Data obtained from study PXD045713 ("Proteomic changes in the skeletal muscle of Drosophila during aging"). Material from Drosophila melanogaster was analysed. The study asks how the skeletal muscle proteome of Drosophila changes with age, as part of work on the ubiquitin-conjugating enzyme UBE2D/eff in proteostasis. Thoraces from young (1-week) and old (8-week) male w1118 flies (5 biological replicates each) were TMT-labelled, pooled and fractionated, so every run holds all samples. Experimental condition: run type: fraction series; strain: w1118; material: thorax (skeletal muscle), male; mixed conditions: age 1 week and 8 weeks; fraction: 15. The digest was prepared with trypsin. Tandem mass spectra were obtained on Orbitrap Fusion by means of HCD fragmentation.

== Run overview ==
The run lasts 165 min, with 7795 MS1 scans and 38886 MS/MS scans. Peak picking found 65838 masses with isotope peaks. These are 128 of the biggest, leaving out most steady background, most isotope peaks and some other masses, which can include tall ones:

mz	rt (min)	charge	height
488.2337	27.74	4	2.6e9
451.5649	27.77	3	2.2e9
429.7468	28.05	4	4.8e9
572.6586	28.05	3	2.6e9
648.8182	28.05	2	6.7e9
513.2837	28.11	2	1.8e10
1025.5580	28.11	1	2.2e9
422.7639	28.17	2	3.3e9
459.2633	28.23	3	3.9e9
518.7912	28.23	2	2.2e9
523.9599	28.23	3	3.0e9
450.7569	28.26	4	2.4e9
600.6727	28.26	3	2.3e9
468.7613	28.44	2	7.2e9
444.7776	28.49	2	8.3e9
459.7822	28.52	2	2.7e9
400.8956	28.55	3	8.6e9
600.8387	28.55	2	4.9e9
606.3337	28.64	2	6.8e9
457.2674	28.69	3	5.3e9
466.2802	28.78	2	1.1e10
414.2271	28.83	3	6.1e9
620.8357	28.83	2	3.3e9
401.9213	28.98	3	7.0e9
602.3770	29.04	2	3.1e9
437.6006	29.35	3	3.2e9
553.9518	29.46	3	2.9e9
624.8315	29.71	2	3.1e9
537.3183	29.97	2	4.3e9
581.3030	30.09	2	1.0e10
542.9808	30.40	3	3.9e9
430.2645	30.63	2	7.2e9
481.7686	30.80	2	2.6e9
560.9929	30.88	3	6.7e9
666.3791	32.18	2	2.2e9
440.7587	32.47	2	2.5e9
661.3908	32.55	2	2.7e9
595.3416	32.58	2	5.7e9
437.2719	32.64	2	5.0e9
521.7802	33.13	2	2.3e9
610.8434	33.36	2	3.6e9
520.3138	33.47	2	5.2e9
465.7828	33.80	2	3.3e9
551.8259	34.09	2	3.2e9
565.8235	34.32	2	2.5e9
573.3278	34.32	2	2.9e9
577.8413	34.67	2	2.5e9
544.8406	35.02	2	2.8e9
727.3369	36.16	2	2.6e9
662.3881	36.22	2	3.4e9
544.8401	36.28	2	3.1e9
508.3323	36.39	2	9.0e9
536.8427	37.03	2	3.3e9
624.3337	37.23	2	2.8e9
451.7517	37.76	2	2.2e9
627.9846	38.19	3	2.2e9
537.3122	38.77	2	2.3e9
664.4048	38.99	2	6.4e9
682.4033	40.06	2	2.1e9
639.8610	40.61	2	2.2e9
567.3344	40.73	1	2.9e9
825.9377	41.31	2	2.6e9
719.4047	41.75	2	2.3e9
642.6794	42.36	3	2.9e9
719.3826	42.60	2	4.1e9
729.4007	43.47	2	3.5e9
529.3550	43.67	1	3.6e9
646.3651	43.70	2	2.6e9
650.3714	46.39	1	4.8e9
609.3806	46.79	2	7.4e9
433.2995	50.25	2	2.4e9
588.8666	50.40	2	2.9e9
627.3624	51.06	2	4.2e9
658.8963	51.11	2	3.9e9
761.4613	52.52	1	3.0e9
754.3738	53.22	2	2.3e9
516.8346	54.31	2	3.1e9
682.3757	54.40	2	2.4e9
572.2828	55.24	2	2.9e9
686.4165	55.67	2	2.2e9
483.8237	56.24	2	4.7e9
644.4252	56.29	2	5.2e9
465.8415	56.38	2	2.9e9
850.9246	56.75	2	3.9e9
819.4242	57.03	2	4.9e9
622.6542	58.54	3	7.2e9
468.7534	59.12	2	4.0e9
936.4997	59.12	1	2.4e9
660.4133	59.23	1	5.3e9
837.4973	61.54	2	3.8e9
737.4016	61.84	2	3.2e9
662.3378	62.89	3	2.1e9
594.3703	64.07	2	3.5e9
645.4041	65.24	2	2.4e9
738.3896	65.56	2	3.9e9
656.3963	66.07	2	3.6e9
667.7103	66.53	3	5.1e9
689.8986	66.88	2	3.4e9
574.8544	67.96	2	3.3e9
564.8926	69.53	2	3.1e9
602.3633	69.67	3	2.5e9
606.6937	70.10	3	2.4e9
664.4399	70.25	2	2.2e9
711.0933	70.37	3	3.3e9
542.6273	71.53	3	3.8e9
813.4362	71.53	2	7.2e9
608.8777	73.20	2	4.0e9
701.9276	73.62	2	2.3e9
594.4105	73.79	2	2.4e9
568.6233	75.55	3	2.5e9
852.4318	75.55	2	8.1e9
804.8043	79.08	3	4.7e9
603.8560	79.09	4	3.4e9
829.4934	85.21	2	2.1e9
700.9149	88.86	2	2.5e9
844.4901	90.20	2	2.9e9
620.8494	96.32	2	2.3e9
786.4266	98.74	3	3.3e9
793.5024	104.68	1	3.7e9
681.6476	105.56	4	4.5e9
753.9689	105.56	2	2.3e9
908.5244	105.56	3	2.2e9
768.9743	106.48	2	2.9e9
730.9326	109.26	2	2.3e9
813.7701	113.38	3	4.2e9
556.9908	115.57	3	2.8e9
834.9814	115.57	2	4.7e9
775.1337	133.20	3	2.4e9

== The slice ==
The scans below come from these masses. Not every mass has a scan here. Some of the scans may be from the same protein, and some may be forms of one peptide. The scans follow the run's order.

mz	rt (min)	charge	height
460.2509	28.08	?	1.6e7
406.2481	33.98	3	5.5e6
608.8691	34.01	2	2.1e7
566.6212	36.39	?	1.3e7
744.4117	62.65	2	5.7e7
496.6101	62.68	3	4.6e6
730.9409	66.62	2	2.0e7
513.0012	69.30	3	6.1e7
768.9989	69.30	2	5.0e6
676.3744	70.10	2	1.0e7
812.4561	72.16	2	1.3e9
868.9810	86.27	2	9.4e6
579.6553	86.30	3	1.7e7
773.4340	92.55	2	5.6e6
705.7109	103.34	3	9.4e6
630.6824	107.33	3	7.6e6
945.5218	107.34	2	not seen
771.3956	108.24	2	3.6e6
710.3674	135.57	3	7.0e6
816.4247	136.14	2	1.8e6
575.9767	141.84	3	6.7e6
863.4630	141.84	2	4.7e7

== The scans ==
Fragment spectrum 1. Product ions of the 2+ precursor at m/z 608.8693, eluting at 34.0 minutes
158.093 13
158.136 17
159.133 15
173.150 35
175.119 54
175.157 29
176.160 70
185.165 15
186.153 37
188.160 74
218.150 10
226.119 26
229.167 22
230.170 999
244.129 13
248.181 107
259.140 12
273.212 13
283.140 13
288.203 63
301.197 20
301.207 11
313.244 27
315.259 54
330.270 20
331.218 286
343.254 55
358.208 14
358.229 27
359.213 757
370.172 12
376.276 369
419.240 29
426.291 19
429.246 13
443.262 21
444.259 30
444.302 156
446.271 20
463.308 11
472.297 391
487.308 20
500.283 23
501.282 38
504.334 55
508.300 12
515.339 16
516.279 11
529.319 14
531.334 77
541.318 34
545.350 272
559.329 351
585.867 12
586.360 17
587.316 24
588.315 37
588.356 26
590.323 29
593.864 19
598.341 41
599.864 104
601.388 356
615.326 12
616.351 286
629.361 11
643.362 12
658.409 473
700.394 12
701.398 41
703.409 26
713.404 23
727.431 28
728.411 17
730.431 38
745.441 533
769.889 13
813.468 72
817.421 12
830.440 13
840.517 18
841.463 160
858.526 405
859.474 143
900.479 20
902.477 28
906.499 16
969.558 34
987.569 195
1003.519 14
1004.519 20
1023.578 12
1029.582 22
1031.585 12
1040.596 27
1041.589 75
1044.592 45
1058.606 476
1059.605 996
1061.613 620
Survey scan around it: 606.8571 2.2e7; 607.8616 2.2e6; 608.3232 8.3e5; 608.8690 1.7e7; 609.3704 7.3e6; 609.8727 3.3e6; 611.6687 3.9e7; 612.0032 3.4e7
Likeliest peptide: [TMT6plex]-ELSGPQK[TMT6plex] [confident, 99%]
Protein: RNA polymerase II-associated protein 3 (spag, Q86PC1)
Peak labels:
230.17,intact tag
359.21,b1
745.44,y5
658.41,y4
858.53,y6
472.30,b2
376.28,y1
601.39,y3
559.33,b3
331.22,a1
616.35,b4
841.46,b6
444.30,a2
599.86,parent-H2O++
531.33,a3
813.47,a6
504.33,y2
598.34,b4-H2O
541.32,b3-H2O
727.43,y5-H2O
226.12,int. PQ
588.36,a4
713.40,b5
487.31,y2-NH3
840.52,y6-H2O
728.41,y5-NH3
283.14,int. GPQ
370.17,int. SGPQ

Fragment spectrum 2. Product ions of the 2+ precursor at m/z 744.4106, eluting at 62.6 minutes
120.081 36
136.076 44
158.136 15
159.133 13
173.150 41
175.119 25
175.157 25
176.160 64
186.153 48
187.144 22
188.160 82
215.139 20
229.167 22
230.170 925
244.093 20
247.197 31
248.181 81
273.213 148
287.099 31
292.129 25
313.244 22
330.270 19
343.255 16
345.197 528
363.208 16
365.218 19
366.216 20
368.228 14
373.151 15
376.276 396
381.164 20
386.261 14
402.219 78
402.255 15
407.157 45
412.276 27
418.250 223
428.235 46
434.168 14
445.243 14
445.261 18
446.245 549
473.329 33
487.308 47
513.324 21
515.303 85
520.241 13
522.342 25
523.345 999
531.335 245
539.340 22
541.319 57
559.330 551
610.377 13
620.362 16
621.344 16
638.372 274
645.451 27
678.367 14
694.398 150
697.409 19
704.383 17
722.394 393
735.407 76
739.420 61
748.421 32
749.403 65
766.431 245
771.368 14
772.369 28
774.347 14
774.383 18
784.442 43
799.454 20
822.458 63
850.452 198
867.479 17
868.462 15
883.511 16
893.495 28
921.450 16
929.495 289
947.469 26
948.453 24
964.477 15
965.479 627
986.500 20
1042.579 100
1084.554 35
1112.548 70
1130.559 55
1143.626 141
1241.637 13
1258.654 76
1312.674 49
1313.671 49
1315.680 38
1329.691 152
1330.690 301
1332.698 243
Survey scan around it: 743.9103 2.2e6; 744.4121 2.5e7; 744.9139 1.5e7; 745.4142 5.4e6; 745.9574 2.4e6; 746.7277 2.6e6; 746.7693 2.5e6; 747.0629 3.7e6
Likeliest peptide: [TMT6plex]-DTLYQDFK[TMT6plex] [confident, 99%]
Protein: Unconventional myosin ID (Myo31DF, Q23978)
Peak labels:
523.35,y2
230.17,intact tag
965.48,b6
559.33,b3
446.25,b2
345.20,b1
376.28,y1
722.39,b4
929.50,y5
638.37,y3
766.43,y4
531.34,a3
418.25,a2
850.45,b5
694.40,a4
1143.63,y7
1042.58,y6
735.41,parent-H2O++
1112.55,b7
749.40,y4-NH3
822.46,a5
541.32,b3-H2O
428.24,b2-H2O
407.16,int. YQD
136.08,imm Y
120.08,imm F
1084.55,a7
748.42,y4-H2O
947.47,b6-H2O
292.13,int. YQ
948.45,b6-NH3
187.14,int. TL-CO
215.14,int. TL
244.09,int. QD
704.38,b4-H2O
620.36,y3-H2O
621.34,y3-NH3
520.24,int. LYQD

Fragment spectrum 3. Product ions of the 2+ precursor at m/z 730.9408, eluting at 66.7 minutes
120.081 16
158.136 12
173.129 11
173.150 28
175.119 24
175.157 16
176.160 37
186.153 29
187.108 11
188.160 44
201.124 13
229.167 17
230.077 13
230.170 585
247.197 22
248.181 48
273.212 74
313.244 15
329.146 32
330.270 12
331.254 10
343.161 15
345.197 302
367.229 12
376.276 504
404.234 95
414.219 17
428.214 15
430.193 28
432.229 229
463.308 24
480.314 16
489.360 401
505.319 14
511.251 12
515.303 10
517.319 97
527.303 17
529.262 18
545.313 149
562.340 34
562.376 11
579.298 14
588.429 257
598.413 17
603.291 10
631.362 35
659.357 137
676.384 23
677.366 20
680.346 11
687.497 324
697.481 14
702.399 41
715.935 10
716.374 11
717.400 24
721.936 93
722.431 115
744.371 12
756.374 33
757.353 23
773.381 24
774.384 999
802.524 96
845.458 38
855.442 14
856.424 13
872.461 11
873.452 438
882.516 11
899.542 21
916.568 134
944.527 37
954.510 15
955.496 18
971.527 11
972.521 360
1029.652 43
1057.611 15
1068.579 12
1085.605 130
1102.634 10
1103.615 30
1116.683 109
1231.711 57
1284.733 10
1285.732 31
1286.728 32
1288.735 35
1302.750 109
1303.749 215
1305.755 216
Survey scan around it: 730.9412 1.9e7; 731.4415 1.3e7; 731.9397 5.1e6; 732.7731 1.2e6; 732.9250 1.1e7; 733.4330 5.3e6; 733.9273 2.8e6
Likeliest peptide: [TMT6plex]-DSLNDVVLK[TMT6plex] [confident, 99%]
Protein: Lethal (3) 80Fj, isoform A (l(3)80Fj, Q7PLL6)
Peak labels:
774.38,b5
230.17,intact tag
376.28,y1
873.45,b6
489.36,y2
972.52,b7
687.50,y4
345.20,b1
588.43,y3
432.23,b2
545.31,b3
659.36,b4
916.57,y6
1085.61,b8
722.43,parent-NH3++
1116.68,y8
517.32,a3
802.52,y5
404.23,a2
721.94,parent-H2O++
1029.65,y7
845.46,a6
944.53,a7
631.36,a4
756.37,b5-H2O
329.15,int. NDV
430.19,int. SLND
757.35,b5-NH3
899.54,y6-NH3
955.50,b7-NH3
527.30,b3-H2O
414.22,b2-H2O
343.16,int. LND
1057.61,a8
428.21,int. NDVV
954.51,b7-H2O
855.44,b6-H2O
201.12,int. SL
230.08,int. ND
856.42,b6-NH3
1068.58,b8-NH3
173.13,int. SL-CO

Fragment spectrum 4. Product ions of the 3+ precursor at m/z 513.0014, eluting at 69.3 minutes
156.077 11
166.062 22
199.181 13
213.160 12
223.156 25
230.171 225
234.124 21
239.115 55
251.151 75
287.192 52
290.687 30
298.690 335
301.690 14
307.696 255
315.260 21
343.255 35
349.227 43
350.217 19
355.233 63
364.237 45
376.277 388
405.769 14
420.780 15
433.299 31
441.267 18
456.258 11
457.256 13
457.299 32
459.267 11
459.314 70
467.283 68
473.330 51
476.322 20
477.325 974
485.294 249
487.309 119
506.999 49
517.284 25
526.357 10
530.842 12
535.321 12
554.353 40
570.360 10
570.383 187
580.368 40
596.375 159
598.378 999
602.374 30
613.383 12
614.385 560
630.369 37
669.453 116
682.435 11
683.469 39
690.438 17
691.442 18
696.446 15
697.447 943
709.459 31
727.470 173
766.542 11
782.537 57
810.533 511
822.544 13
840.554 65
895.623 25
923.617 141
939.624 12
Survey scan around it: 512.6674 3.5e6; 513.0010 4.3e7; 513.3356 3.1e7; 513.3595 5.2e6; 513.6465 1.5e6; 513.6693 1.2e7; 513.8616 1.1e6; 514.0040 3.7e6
Likeliest peptide: [TMT6plex]-GPTLVLLHTK[TMT6plex] [confident, 99%]
Protein: RE10231p (Dmel\CG4658, Q9VL57)
Peak labels:
598.38,b4
477.33,y2
697.45,b5
614.39,y3
810.53,b6
376.28,y1
298.69,y3-H2O++
307.70,y3++
485.29,b3
230.17,intact tag
570.38,a4
727.47,y4
596.38,y3-H2O
923.62,b7
669.45,a5
251.15,int. LH
459.31,y2-H2O
467.28,b3-H2O
840.55,y5
355.23,y4-H2O++
782.54,a6
239.12,int. HT
287.19,b1
507.00,parent-H2O+++
364.24,y4++
580.37,b4-H2O
457.30,a3
709.46,y4-H2O
223.16,int. LH-CO
895.62,a7
420.78,y5++
822.54,y5-H2O
939.62,y6
213.16,int. LV
530.84,b8++

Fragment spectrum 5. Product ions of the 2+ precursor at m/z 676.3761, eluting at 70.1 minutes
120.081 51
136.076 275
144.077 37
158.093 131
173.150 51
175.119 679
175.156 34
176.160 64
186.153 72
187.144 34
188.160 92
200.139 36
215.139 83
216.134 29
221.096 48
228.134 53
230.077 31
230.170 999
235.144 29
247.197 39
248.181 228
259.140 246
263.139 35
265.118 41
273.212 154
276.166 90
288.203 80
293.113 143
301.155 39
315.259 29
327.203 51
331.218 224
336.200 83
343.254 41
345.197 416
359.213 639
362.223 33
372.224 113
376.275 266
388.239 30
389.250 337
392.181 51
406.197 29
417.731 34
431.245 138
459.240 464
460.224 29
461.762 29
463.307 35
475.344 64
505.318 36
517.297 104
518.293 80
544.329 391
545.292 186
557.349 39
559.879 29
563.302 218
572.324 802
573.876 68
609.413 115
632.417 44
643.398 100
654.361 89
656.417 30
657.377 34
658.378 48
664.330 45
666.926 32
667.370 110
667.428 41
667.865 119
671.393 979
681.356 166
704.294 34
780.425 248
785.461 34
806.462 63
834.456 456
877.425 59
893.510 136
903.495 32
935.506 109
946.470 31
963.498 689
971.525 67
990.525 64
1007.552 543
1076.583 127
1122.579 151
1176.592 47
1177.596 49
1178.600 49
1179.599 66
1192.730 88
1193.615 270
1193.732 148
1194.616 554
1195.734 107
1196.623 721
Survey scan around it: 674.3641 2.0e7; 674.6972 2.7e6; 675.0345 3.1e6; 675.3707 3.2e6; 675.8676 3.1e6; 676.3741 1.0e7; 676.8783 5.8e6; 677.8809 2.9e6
Likeliest peptide: [TMT6plex]-DNIVYELTR [confident, 99%]
Protein: Uncharacterized protein, isoform B (Dmel\CG7737, A0A0B4LET0)
Peak labels:
230.17,intact tag
671.39,b4
572.32,b3
963.50,b6
175.12,y1
1007.55,y8
459.24,b2
834.46,b5
345.20,b1
544.33,a3
389.25,y3
136.08,imm Y
780.43,y6
259.14,y2-NH3
681.36,y5
293.11,int. YE
431.25,a2
893.51,y7
158.09,y1-NH3
1076.58,b7
667.87,parent-NH3++
372.22,y3-NH3
667.37,parent-H2O++
935.51,a6
643.40,a4
276.17,y2
654.36,b4-NH3
215.14,int. LT
518.29,y4
990.53,y8-NH3
806.46,a5
228.13,int. NI
392.18,int. VYE
327.20,int. NIV
664.33,y5-NH3
265.12,int. YE-CO
200.14,int. NI-CO
263.14,int. VY
187.14,int. LT-CO
946.47,b6-NH3
406.20,int. YEL
235.14,int. VY-CO

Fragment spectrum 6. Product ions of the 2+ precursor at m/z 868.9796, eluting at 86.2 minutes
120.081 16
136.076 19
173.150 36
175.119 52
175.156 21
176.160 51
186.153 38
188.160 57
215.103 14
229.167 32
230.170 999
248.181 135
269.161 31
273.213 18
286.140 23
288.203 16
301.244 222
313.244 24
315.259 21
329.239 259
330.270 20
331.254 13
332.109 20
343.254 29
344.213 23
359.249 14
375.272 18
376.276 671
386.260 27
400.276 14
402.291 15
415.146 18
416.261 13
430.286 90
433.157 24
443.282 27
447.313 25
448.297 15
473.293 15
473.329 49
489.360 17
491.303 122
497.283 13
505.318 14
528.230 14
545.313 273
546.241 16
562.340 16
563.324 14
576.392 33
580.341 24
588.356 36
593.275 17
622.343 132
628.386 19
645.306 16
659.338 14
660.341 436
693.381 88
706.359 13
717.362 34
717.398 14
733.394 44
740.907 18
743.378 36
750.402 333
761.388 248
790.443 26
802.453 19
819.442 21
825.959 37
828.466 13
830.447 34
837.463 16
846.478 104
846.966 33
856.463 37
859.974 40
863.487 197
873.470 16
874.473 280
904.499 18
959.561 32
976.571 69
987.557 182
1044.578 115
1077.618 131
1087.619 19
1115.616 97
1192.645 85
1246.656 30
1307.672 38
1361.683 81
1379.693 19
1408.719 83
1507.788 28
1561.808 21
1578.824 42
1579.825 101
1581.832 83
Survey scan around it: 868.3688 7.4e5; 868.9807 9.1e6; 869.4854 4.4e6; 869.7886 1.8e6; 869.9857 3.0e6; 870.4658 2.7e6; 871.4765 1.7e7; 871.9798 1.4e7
Likeliest peptide: [TMT6plex]-VTDDTLLGAMDK[TMT6plex] [confident, 99%]
Protein: Unconventional myosin ID (Myo31DF, Q23978)
Peak labels:
230.17,intact tag
376.28,y1
660.34,b4
750.40,y5
874.47,b6
545.31,b3
329.24,b1
761.39,b5
301.24,a1
863.49,y6
987.56,b7
622.34,y3
1077.62,y8
491.30,y2
1044.58,b8
846.48,a6
1115.62,b9
430.29,b2
693.38,y4
1192.65,y9
1408.72,y11
1361.68,b11
976.57,y7
733.39,a5
859.97,parent-H2O++
1307.67,y10
856.46,b6-H2O
743.38,b5-H2O
959.56,a7
1246.66,b10
433.16,int. TDDT
332.11,int. TDD
1087.62,a9
473.29,y2-H2O
402.29,a2
359.25,y1-NH3

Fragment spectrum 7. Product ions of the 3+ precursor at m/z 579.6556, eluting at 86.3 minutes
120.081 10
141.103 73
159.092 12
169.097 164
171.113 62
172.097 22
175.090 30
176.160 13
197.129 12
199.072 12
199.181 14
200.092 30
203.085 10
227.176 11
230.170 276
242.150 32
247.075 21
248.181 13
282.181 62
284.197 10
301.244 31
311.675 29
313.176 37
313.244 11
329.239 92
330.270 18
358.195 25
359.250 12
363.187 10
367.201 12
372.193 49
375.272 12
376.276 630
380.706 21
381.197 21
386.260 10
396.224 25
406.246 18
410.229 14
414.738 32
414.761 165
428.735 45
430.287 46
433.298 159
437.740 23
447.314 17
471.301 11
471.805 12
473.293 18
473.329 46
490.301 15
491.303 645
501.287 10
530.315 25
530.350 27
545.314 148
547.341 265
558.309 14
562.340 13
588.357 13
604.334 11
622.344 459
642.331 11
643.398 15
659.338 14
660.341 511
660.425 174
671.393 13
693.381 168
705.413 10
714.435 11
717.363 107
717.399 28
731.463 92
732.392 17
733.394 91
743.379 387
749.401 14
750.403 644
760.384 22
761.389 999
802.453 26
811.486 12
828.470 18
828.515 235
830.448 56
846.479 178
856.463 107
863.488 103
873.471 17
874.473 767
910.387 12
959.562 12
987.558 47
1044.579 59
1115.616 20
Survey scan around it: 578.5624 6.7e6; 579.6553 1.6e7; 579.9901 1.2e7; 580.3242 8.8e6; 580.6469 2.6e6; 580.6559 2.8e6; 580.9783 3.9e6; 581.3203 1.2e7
The same neutral mass as scan 6, at another charge and at about the same time. Recurring here: scan 6's b8, b9, y1, y2, y3, y4, y5 and y6.
Likeliest peptide: [TMT6plex]-VTDDTLLGAMDK[TMT6plex] [confident, 99%]
Protein: Unconventional myosin ID (Myo31DF, Q23978)
Peak labels:
761.39,b5
874.47,b6
491.30,y2
750.40,y5
376.28,y1
660.34,b4
622.34,y3
743.38,b5-H2O
230.17,intact tag
846.48,a6
693.38,y4
545.31,b3
856.46,b6-H2O
863.49,y6
329.24,b1
733.39,a5
171.11,int. LG
1044.58,b8
987.56,b7
430.29,b2
242.15,int. LGA
301.24,a1
175.09,int. AM-CO
311.68,y3++
247.08,int. MD
1115.62,b9
473.29,y2-H2O
732.39,y5-H2O
199.18,int. LL-CO
359.25,y1-NH3
959.56,a7
642.33,b4-H2O
604.33,y3-H2O
227.18,int. LL
203.09,int. AM
284.20,int. LLG

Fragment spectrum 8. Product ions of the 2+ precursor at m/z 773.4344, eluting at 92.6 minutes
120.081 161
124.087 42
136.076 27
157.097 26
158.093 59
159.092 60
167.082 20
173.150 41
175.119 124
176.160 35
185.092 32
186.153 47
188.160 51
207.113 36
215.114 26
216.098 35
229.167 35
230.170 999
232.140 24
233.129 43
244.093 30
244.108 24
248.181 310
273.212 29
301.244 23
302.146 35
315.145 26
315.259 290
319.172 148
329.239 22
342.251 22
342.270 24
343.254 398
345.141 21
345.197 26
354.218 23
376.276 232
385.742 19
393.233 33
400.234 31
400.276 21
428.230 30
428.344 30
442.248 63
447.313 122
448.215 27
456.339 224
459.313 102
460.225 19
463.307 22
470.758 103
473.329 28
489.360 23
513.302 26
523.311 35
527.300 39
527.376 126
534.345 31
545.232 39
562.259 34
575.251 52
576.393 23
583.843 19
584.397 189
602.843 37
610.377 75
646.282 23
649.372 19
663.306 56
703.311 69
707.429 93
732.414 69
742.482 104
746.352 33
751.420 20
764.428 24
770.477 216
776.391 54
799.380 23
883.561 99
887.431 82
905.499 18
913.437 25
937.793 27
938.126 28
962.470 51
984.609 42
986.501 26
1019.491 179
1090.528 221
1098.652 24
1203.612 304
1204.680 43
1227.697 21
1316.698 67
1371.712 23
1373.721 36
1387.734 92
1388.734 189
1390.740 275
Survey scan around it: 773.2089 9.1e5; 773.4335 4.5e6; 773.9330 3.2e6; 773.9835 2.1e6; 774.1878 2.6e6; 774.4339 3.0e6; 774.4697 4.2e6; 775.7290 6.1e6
Likeliest peptide: [TMT6plex]-ILAGWITNESGR [confident, 99%]
Protein: Uncharacterized protein, isoform B (Dmel\CG7737, A0A0B4LET0)
Peak labels:
230.17,intact tag
343.25,b1
1203.61,y11
315.26,a1
456.34,b2
1090.53,y10
770.48,b5
584.40,b4
1019.49,y9
319.17,y3
527.38,b3
175.12,y1
742.48,a5
883.56,b6
159.09,imm W
158.09,y1-NH3
663.31,y6
776.39,y7
962.47,y8
984.61,b7
545.23,y5-NH3
302.15,y3-NH3
562.26,y5
428.34,a2
428.23,int. LAGW
448.22,y4
315.15,int. AGW
215.11,y2-NH3
1098.65,b8
764.43,parent-H2O++
232.14,y2
646.28,y6-NH3
345.14,int. TNE
1227.70,b9

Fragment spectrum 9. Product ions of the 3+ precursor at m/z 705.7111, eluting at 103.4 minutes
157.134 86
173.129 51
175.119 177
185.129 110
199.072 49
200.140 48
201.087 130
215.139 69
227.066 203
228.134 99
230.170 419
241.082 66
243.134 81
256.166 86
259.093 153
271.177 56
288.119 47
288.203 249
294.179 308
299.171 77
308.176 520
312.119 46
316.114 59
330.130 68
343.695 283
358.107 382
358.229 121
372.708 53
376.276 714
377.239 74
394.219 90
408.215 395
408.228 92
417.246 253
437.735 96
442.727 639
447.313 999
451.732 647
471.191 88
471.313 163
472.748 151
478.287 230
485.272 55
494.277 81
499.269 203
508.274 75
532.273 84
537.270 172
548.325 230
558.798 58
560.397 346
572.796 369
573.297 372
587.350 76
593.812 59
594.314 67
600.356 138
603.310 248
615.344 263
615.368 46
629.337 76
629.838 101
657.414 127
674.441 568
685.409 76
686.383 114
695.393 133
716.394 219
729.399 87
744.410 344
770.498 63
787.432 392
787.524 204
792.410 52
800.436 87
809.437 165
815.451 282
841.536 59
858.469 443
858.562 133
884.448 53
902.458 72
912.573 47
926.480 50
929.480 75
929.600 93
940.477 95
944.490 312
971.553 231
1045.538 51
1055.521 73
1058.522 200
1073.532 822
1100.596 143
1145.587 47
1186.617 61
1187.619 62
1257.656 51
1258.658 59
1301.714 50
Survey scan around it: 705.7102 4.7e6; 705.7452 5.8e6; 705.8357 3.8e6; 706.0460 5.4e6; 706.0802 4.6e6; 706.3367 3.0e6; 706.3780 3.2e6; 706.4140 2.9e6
Likeliest peptide: [TMT6plex]-FTHAESLELAAIADEIR [fairly confident, 90%]
Protein: Trans-1,2-dihydrobenzene-1,2-diol dehydrogenase (CG3597, Q8SX02)
Peak labels:
451.73,b6++
442.73,b6-H2O++
308.18,b3++
858.47,y8
230.17,intact tag
408.22,b5++
787.43,y7
573.30,b8++ isotope
572.80,b8++
343.70,b4++
615.34,b3
417.25,y3
288.20,y2
603.31,y5
971.55,y9
478.29,b2
716.39,y6
499.27,b7-H2O++
175.12,y1
1100.60,y10
686.38,b4
629.84,b9++ isotope
394.22,y7++
256.17,int. LAA
532.27,y4
299.17,b3-H2O++
629.34,b9++
587.35,a3
508.27,b7++
377.24,b1
902.46,b6
316.11,int. ADE
271.18,y2-NH3
884.45,b6-H2O
288.12,int. AES

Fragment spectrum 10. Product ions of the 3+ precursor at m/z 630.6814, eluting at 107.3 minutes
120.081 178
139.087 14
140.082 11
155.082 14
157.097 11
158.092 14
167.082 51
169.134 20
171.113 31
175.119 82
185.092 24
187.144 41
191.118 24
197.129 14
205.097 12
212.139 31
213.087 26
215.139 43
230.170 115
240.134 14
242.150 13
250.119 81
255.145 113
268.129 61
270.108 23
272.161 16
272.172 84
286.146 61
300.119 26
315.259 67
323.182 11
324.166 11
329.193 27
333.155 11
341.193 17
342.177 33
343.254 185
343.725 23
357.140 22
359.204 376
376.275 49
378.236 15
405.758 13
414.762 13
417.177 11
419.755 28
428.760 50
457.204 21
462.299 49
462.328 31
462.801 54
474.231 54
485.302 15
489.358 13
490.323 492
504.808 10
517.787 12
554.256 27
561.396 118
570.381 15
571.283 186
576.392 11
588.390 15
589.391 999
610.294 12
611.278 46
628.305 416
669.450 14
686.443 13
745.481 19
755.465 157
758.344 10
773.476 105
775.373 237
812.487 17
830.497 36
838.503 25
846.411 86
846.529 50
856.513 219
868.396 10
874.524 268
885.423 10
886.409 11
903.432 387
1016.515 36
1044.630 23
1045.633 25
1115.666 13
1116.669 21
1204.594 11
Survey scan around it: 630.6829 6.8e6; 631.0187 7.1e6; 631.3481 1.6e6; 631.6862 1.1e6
Likeliest peptide: [TMT6plex]-IFVPSTIGAFGPDSPR [confident, 99%]
Protein: L-threonine 3-dehydrogenase, mitochondrial (Tdh, Q9VPE8)
Peak labels:
589.39,b3
490.32,b2
628.31,y6
903.43,y9
359.20,y3
874.52,b6
775.37,y7
856.51,b6-H2O
571.28,y5
343.25,b1
120.08,imm F
755.47,b5-H2O
561.40,a3
230.17,intact tag
255.15,y2-NH3
773.48,b5
846.41,y8
272.17,y2
175.12,y1
315.26,a1
286.15,y5++
474.23,y4
167.08,int. PS-H2O
846.53,a6
611.28,y6-NH3
215.14,int. TI
187.14,int. TI-CO
1016.52,y10
342.18,y3-NH3
462.33,a2
171.11,int. IG
554.26,y5-NH3
300.12,int. PDS
213.09,int. PD
1045.63,b8 isotope
185.09,int. PS
1044.63,b8
270.11,int. GPD
357.14,int. GPDS
457.20,y4-NH3
169.13,int. VP-CO
745.48,a5
341.19,y3-H2O
272.16,int. TIG
158.09,y1-NH3
197.13,int. VP
155.08,int. GP
242.15,int. IGA
1115.67,b9
686.44,b4
610.29,y6-H2O
205.10,int. FG
886.41,y9-NH3
157.10,int. PS-CO
333.16,int. GAFG
417.18,int. FGPD
1204.59,y12
758.34,y7-NH3
885.42,y9-H2O

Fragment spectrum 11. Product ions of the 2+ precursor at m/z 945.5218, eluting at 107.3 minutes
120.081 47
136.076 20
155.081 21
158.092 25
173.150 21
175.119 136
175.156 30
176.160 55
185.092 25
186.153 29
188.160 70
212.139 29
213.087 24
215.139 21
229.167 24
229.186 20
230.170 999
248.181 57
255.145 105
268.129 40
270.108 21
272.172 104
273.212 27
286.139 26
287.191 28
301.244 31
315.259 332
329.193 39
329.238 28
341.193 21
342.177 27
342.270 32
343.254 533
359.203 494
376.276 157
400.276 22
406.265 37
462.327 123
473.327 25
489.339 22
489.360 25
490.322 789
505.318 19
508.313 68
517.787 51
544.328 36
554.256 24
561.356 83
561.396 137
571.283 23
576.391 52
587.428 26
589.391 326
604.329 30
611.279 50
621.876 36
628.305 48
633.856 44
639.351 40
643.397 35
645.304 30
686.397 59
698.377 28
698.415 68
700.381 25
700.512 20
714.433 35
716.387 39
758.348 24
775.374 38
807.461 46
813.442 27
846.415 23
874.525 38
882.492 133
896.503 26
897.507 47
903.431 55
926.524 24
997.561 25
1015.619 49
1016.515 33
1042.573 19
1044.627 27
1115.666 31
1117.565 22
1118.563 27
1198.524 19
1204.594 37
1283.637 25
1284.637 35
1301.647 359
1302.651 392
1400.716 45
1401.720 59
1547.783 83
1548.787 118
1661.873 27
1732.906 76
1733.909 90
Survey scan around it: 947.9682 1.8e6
The same neutral mass as scan 10, at another charge and at about the same time. Recurring here: that scan's y3, y5, y6, y7, y8, y9, y10 and y12.
Likeliest peptide: [TMT6plex]-IFVPSTIGAFGPDSPR [confident, 99%]
Protein: L-threonine 3-dehydrogenase, mitochondrial (Tdh, Q9VPE8)
Peak labels:
230.17,intact tag
490.32,b2
343.25,b1
359.20,y3
1302.65,y13 isotope
1301.65,y13
315.26,a1
589.39,b3
561.40,a3
175.12,y1
462.33,a2
1548.79,y15 isotope
255.15,y2-NH3
272.17,y2
1547.78,y15
1401.72,y14 isotope
903.43,y9
611.28,y6-NH3
628.31,y6
120.08,imm F
1400.72,y14
268.13,int. PST-H2O
874.53,b6
775.37,y7
1204.59,y12
1284.64,y13-H2O isotope
1016.52,y10
1115.67,b9
1044.63,b8
1118.56,y11 isotope
342.18,y3-NH3
286.14,int. PST
158.09,y1-NH3
1283.64,y13-H2O
185.09,int. PS
554.26,y5-NH3
213.09,int. PD
758.35,y7-NH3
846.42,y8
571.28,y5
1117.57,y11
215.14,int. TI
341.19,y3-H2O
270.11,int. GPD
155.08,int. GP

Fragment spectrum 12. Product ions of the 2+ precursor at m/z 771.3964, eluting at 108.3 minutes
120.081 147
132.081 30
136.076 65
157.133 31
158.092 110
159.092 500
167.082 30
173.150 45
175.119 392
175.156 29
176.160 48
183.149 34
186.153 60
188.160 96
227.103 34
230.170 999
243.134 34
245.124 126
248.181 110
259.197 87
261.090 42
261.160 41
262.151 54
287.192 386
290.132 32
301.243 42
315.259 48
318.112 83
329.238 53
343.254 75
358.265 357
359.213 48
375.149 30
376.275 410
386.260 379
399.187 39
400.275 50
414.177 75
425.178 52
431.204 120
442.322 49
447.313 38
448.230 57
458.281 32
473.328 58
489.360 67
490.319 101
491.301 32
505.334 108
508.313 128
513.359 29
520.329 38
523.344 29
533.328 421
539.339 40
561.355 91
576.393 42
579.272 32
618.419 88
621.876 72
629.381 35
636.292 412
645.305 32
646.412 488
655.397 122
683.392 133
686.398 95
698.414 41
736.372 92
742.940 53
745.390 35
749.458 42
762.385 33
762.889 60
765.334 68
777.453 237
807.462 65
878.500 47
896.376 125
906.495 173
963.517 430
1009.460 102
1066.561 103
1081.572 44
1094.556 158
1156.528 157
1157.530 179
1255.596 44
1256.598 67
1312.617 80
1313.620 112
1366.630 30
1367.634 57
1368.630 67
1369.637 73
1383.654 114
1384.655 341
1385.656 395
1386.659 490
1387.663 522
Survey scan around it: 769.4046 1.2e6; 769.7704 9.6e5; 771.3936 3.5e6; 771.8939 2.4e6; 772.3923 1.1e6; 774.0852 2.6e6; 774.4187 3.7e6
Likeliest peptide: [TMT6plex]-GVFLMEGMWSR [confident, 99%]
Protein: Trans-1,2-dihydrobenzene-1,2-diol dehydrogenase (CG3597, Q8SX02)
Peak labels:
230.17,intact tag
159.09,imm W
646.41,b4
963.52,b7
533.33,b3
636.29,y5
175.12,y1
287.19,b1
386.26,b2
358.27,a2
777.45,b5
1157.53,y9 isotope
906.50,b6
1094.56,b8
1156.53,y9
120.08,imm F
245.12,y2-NH3
896.38,y7
431.20,y3-NH3
158.09,y1-NH3
505.33,a3
1066.56,a8
1009.46,y8
618.42,a4
259.20,a1
318.11,int. MEG
765.33,y6
1256.60,y10 isotope
762.89,parent-H2O++ isotope
448.23,y3
262.15,y2
878.50,a6
1255.60,y10
261.09,int. ME
749.46,a5
261.16,int. FL
762.39,parent-H2O++
579.27,y4
375.15,int. GMW

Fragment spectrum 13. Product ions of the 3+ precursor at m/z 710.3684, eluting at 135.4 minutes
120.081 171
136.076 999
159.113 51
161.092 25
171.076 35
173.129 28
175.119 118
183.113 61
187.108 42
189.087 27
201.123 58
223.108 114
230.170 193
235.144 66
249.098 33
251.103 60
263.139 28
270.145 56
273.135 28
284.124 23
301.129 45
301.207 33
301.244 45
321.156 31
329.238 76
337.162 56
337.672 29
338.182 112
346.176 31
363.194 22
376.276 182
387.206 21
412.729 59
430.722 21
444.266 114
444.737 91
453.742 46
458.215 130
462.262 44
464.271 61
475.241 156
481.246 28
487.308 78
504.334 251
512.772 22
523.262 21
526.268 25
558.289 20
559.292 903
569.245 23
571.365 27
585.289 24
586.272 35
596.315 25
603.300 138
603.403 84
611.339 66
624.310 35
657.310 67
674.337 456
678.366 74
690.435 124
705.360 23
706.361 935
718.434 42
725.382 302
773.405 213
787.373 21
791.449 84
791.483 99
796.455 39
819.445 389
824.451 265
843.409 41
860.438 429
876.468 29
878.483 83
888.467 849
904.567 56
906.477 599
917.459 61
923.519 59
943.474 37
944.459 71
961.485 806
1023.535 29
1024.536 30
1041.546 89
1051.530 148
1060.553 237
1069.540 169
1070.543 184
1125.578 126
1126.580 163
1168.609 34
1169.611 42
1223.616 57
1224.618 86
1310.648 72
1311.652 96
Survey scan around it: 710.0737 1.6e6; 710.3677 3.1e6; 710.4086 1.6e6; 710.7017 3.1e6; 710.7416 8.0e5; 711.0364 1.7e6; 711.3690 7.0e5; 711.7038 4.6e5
Likeliest peptide: [TMT6plex]-VDDFLSYVTSVAQHYR [confident, 99%]
Protein: Alpha-mannosidase (CG9468-RA, T2GG67)
Peak labels:
136.08,imm Y
706.36,b4
559.29,b3
888.47,b6-H2O
961.49,y8
906.48,b6
674.34,y5
860.44,y7
819.45,b5
1060.55,y9
773.41,y6
230.17,intact tag
1070.54,b7 isotope
120.08,imm F
1069.54,b7
475.24,y3
1051.53,b7-H2O
603.30,y4
458.22,y3-NH3
175.12,y1
444.27,b2
223.11,int. SY-CO
338.18,y2
1311.65,y11 isotope
1041.55,a7
1224.62,y10 isotope
791.45,a5
878.48,a6
329.24,b1
678.37,a4
1310.65,y11
944.46,y8-NH3
657.31,y5-NH3
235.14,int. YV-CO
183.11,int. LS-H2O
251.10,int. SY
201.12,int. LS
1223.62,y10
337.16,int. AQH
159.11,int. SV-CO
301.13,int. HY
301.24,a1
187.11,int. SV
1169.61,b8 isotope
943.47,y8-H2O
586.27,y4-NH3
171.08,int. TS-H2O
1168.61,b8
321.16,y2-NH3
337.67,y5++
263.14,int. YV
173.13,int. LS-CO
481.25,y8++
273.14,int. HY-CO
189.09,int. TS
161.09,int. TS-CO
585.29,y4-H2O
430.72,y7++
387.21,y6++
Probably mixed in: [TMT6plex]-AYFNVVSDVLTSVQK[TMT6plex], 3+, precursor 710.07. Ions: y1 376.28, b2 464.27, y2 504.33, y3 603.40, b3 611.34, y4 690.44, b4 725.38, y5 791.48, b5 824.45, y6 904.57, b6 923.52, b8 1125.58

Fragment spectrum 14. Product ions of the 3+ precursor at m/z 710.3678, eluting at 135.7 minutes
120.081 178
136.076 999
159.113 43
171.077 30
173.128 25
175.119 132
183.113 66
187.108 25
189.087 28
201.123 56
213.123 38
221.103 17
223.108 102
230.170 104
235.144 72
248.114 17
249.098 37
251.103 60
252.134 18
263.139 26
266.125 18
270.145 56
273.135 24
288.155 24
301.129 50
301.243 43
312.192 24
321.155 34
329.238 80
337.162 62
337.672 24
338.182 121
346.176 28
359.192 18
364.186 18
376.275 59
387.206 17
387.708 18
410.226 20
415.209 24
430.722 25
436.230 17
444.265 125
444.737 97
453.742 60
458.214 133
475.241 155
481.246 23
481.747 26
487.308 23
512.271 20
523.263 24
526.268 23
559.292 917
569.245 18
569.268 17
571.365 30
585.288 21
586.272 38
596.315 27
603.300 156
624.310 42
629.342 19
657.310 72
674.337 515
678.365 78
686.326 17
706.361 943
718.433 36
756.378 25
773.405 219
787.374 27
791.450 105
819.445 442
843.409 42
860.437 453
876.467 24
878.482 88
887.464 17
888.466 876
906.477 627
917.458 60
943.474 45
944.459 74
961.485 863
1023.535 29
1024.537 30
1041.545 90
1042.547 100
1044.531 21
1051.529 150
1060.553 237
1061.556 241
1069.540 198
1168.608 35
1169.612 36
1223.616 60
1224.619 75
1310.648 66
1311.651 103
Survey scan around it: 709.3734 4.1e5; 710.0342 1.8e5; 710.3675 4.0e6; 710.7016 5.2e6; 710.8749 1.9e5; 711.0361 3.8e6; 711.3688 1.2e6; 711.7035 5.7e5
Same precursor as scan 13 and at about the same time. Recurring here: scan 13's y6++, y7, y7++, y8, y8++, y9, y10 and y11.
Likeliest peptide: [TMT6plex]-VDDFLSYVTSVAQHYR [confident, 99%]
Protein: Alpha-mannosidase (CG9468-RA, T2GG67)
Peak labels:
136.08,imm Y
706.36,b4
559.29,b3
888.47,b6-H2O
961.49,y8
906.48,b6
674.34,y5
860.44,y7
819.45,b5
1061.56,y9 isotope
1060.55,y9
773.41,y6
1069.54,b7
120.08,imm F
603.30,y4
475.24,y3
1051.53,b7-H2O
458.21,y3-NH3
175.12,y1
444.27,b2
338.18,y2
791.45,a5
230.17,intact tag
1311.65,y11 isotope
223.11,int. SY-CO
1042.55,y9-H2O
1041.55,a7
878.48,a6
329.24,b1
678.37,a4
1224.62,y10 isotope
944.46,y8-NH3
657.31,y5-NH3
235.14,int. YV-CO
183.11,int. LS-H2O
1310.65,y11
337.16,int. AQH
1223.62,y10
251.10,int. SY
270.15,int. VTS-H2O
201.12,int. LS
301.13,int. HY
943.47,y8-H2O
301.24,a1
159.11,int. SV-CO
843.41,y14++
586.27,y4-NH3
1169.61,b8 isotope
1168.61,b8
321.16,y2-NH3
171.08,int. TS-H2O
346.18,int. LSY-H2O
189.09,int. TS
481.75,y8++ isotope
263.14,int. YV
756.38,y6-NH3
187.11,int. SV
430.72,y7++
173.13,int. LS-CO
337.67,y5++
273.14,int. HY-CO
288.16,int. VTS
481.25,y8++
585.29,y4-H2O
266.13,int. QH
359.19,int. TSVA
364.19,int. LSY
436.23,int. VAQH
387.21,y6++

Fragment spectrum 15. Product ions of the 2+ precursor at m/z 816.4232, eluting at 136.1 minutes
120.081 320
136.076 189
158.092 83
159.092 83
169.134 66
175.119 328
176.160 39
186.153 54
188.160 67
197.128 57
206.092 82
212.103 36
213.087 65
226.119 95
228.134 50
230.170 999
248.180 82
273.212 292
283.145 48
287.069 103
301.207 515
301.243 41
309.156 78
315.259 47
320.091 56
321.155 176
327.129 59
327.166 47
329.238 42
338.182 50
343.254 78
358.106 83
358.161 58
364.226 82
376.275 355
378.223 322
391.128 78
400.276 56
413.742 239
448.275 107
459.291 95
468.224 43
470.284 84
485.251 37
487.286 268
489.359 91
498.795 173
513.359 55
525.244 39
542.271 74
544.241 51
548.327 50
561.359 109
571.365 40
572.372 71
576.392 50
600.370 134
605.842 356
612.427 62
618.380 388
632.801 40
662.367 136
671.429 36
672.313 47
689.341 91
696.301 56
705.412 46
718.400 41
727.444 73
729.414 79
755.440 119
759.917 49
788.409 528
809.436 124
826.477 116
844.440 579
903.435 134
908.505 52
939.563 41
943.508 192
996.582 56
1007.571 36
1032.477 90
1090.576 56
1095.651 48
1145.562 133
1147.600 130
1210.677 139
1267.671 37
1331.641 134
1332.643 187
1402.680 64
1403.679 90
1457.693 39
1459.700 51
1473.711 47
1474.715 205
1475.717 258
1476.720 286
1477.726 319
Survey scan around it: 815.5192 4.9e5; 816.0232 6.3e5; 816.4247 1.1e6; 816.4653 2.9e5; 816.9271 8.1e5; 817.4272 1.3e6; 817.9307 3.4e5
Likeliest peptide: [TMT6plex]-AWLEDVFGFYR [confident, 99%]
Protein: Uncharacterized protein, isoform B (Dmel\CG7737, A0A0B4LET0)
Peak labels:
230.17,intact tag
844.44,b5
788.41,y6
301.21,b1
175.12,y1
120.08,imm F
273.21,a1
487.29,b2
943.51,b6
136.08,imm Y
1332.64,y10 isotope
321.16,y2-NH3
600.37,b3
1331.64,y10
903.44,y7
1145.56,y9
1147.60,b8
459.29,a2
689.34,y5
1032.48,y8
158.09,y1-NH3
159.09,imm W
729.41,b4
542.27,y4
572.37,a3
358.16,int. LED
1090.58,b7
544.24,int. WLED
338.18,y2
672.31,y5-NH3
468.22,y3-NH3
525.24,y4-NH3
485.25,y3

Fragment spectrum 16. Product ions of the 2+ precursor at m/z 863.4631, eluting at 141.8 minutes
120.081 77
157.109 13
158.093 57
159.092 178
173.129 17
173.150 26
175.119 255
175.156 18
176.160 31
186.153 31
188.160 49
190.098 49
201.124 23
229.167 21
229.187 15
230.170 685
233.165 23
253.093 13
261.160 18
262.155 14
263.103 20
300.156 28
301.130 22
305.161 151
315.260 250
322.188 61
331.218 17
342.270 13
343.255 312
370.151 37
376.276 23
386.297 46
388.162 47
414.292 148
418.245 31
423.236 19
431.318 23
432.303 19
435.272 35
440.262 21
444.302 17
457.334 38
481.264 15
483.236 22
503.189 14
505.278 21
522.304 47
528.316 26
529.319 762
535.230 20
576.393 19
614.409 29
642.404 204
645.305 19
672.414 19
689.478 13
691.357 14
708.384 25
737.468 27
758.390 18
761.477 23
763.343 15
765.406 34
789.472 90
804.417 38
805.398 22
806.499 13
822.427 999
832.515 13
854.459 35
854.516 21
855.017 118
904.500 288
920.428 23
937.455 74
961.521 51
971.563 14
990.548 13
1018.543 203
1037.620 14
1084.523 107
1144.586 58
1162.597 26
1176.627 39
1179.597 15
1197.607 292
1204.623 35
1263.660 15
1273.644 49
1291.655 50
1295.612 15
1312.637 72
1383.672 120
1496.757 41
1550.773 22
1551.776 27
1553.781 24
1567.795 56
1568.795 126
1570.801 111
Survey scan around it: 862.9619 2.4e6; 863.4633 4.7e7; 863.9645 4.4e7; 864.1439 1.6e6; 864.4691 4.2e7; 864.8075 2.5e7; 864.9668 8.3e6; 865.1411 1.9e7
Likeliest peptide: [TMT6plex]-LADIFDGGWSIFR [confident, 99%]
Protein: SET and MYND domain containing, arthropod-specific, member 2 (SmydA-2, Q9VVV8)
Peak labels:
822.43,y7
529.32,b3
230.17,intact tag
343.26,b1
1197.61,y10
904.50,b6
175.12,y1
315.26,a1
642.40,b4
1018.54,b8
159.09,imm W
305.16,y2-NH3
414.29,b2
1383.67,y12
1084.52,y9
789.47,b5
120.08,imm F
937.46,y8
1312.64,y11
322.19,y2
158.09,y1-NH3
961.52,b7
1291.66,b10
1273.64,b10-H2O
522.30,y4
388.16,int. GGWS
386.30,a2
1176.63,a9
804.42,y7-H2O
435.27,y3
854.46,parent-H2O++
1204.62,b9
765.41,y6
418.25,y3-NH3
614.41,a4
300.16,int. ADI
708.38,y5
920.43,y8-NH3
233.17,int. IF-CO
201.12,int. SI
761.48,a5
301.13,int. GGW
805.40,y7-NH3
505.28,y4-NH3
263.10,int. FD
261.16,int. IF
173.13,int. SI-CO
1295.61,y11-NH3
1179.60,y10-H2O
1263.66,a10
691.36,y5-NH3
990.55,a8
157.11,y1-H2O

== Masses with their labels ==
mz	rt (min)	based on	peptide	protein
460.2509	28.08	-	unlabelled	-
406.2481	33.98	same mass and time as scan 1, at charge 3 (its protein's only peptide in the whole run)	[TMT6plex]-ELSGPQK[TMT6plex]	spag (rests on one peptide)
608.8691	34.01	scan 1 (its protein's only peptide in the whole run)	[TMT6plex]-ELSGPQK[TMT6plex]	spag (rests on one peptide)
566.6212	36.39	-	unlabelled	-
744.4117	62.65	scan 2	[TMT6plex]-DTLYQDFK[TMT6plex]	Myo31DF
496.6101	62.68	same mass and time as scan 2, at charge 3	[TMT6plex]-DTLYQDFK[TMT6plex]	Myo31DF
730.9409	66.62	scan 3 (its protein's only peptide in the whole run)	[TMT6plex]-DSLNDVVLK[TMT6plex]	l(3)80Fj (rests on one peptide)
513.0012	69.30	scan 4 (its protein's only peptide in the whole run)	[TMT6plex]-GPTLVLLHTK[TMT6plex]	RE10231p (Q9VL57) (rests on one peptide)
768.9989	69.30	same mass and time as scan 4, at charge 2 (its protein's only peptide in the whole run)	[TMT6plex]-GPTLVLLHTK[TMT6plex]	RE10231p (Q9VL57) (rests on one peptide)
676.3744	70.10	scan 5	[TMT6plex]-DNIVYELTR	Uncharacterized protein, isoform B (A0A0B4LET0)
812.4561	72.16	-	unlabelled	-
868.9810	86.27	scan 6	[TMT6plex]-VTDDTLLGAMDK[TMT6plex]	Myo31DF
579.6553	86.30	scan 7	[TMT6plex]-VTDDTLLGAMDK[TMT6plex]	Myo31DF
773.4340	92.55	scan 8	[TMT6plex]-ILAGWITNESGR	Uncharacterized protein, isoform B (A0A0B4LET0)
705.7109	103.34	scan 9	[TMT6plex]-FTHAESLELAAIADEIR	Trans-1,2-dihydrobenzene-1,2-diol dehydrogenase (Q8SX02)
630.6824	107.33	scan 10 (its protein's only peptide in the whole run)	[TMT6plex]-IFVPSTIGAFGPDSPR	Tdh (rests on one peptide)
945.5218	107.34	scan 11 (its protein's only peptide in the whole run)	[TMT6plex]-IFVPSTIGAFGPDSPR	Tdh (rests on one peptide)
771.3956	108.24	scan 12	[TMT6plex]-GVFLMEGMWSR	Trans-1,2-dihydrobenzene-1,2-diol dehydrogenase (Q8SX02)
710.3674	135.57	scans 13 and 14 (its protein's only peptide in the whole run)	[TMT6plex]-VDDFLSYVTSVAQHYR	Alpha-mannosidase (T2GG67) (rests on one peptide)
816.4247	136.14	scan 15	[TMT6plex]-AWLEDVFGFYR	Uncharacterized protein, isoform B (A0A0B4LET0)
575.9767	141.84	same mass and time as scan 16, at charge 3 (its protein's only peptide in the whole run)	[TMT6plex]-LADIFDGGWSIFR	SmydA-2 (rests on one peptide)
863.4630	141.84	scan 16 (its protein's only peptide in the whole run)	[TMT6plex]-LADIFDGGWSIFR	SmydA-2 (rests on one peptide)

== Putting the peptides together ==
- Scans 2, 6 and 7: 2 peptides of Unconventional myosin ID (Myo31DF, Q23978). These scans cover residues 461-472 and 520-527 of its 1011 residues.
- Scans 5, 8 and 15: 3 peptides of Uncharacterized protein, isoform B (Dmel\CG7737, A0A0B4LET0). These scans cover residues 105-113, 373-383 and 390-401 of its 543 residues.
- Scans 9 and 12: 2 peptides of Trans-1,2-dihydrobenzene-1,2-diol dehydrogenase (CG3597, Q8SX02). These scans cover residues 121-131 and 310-326 of its 335 residues.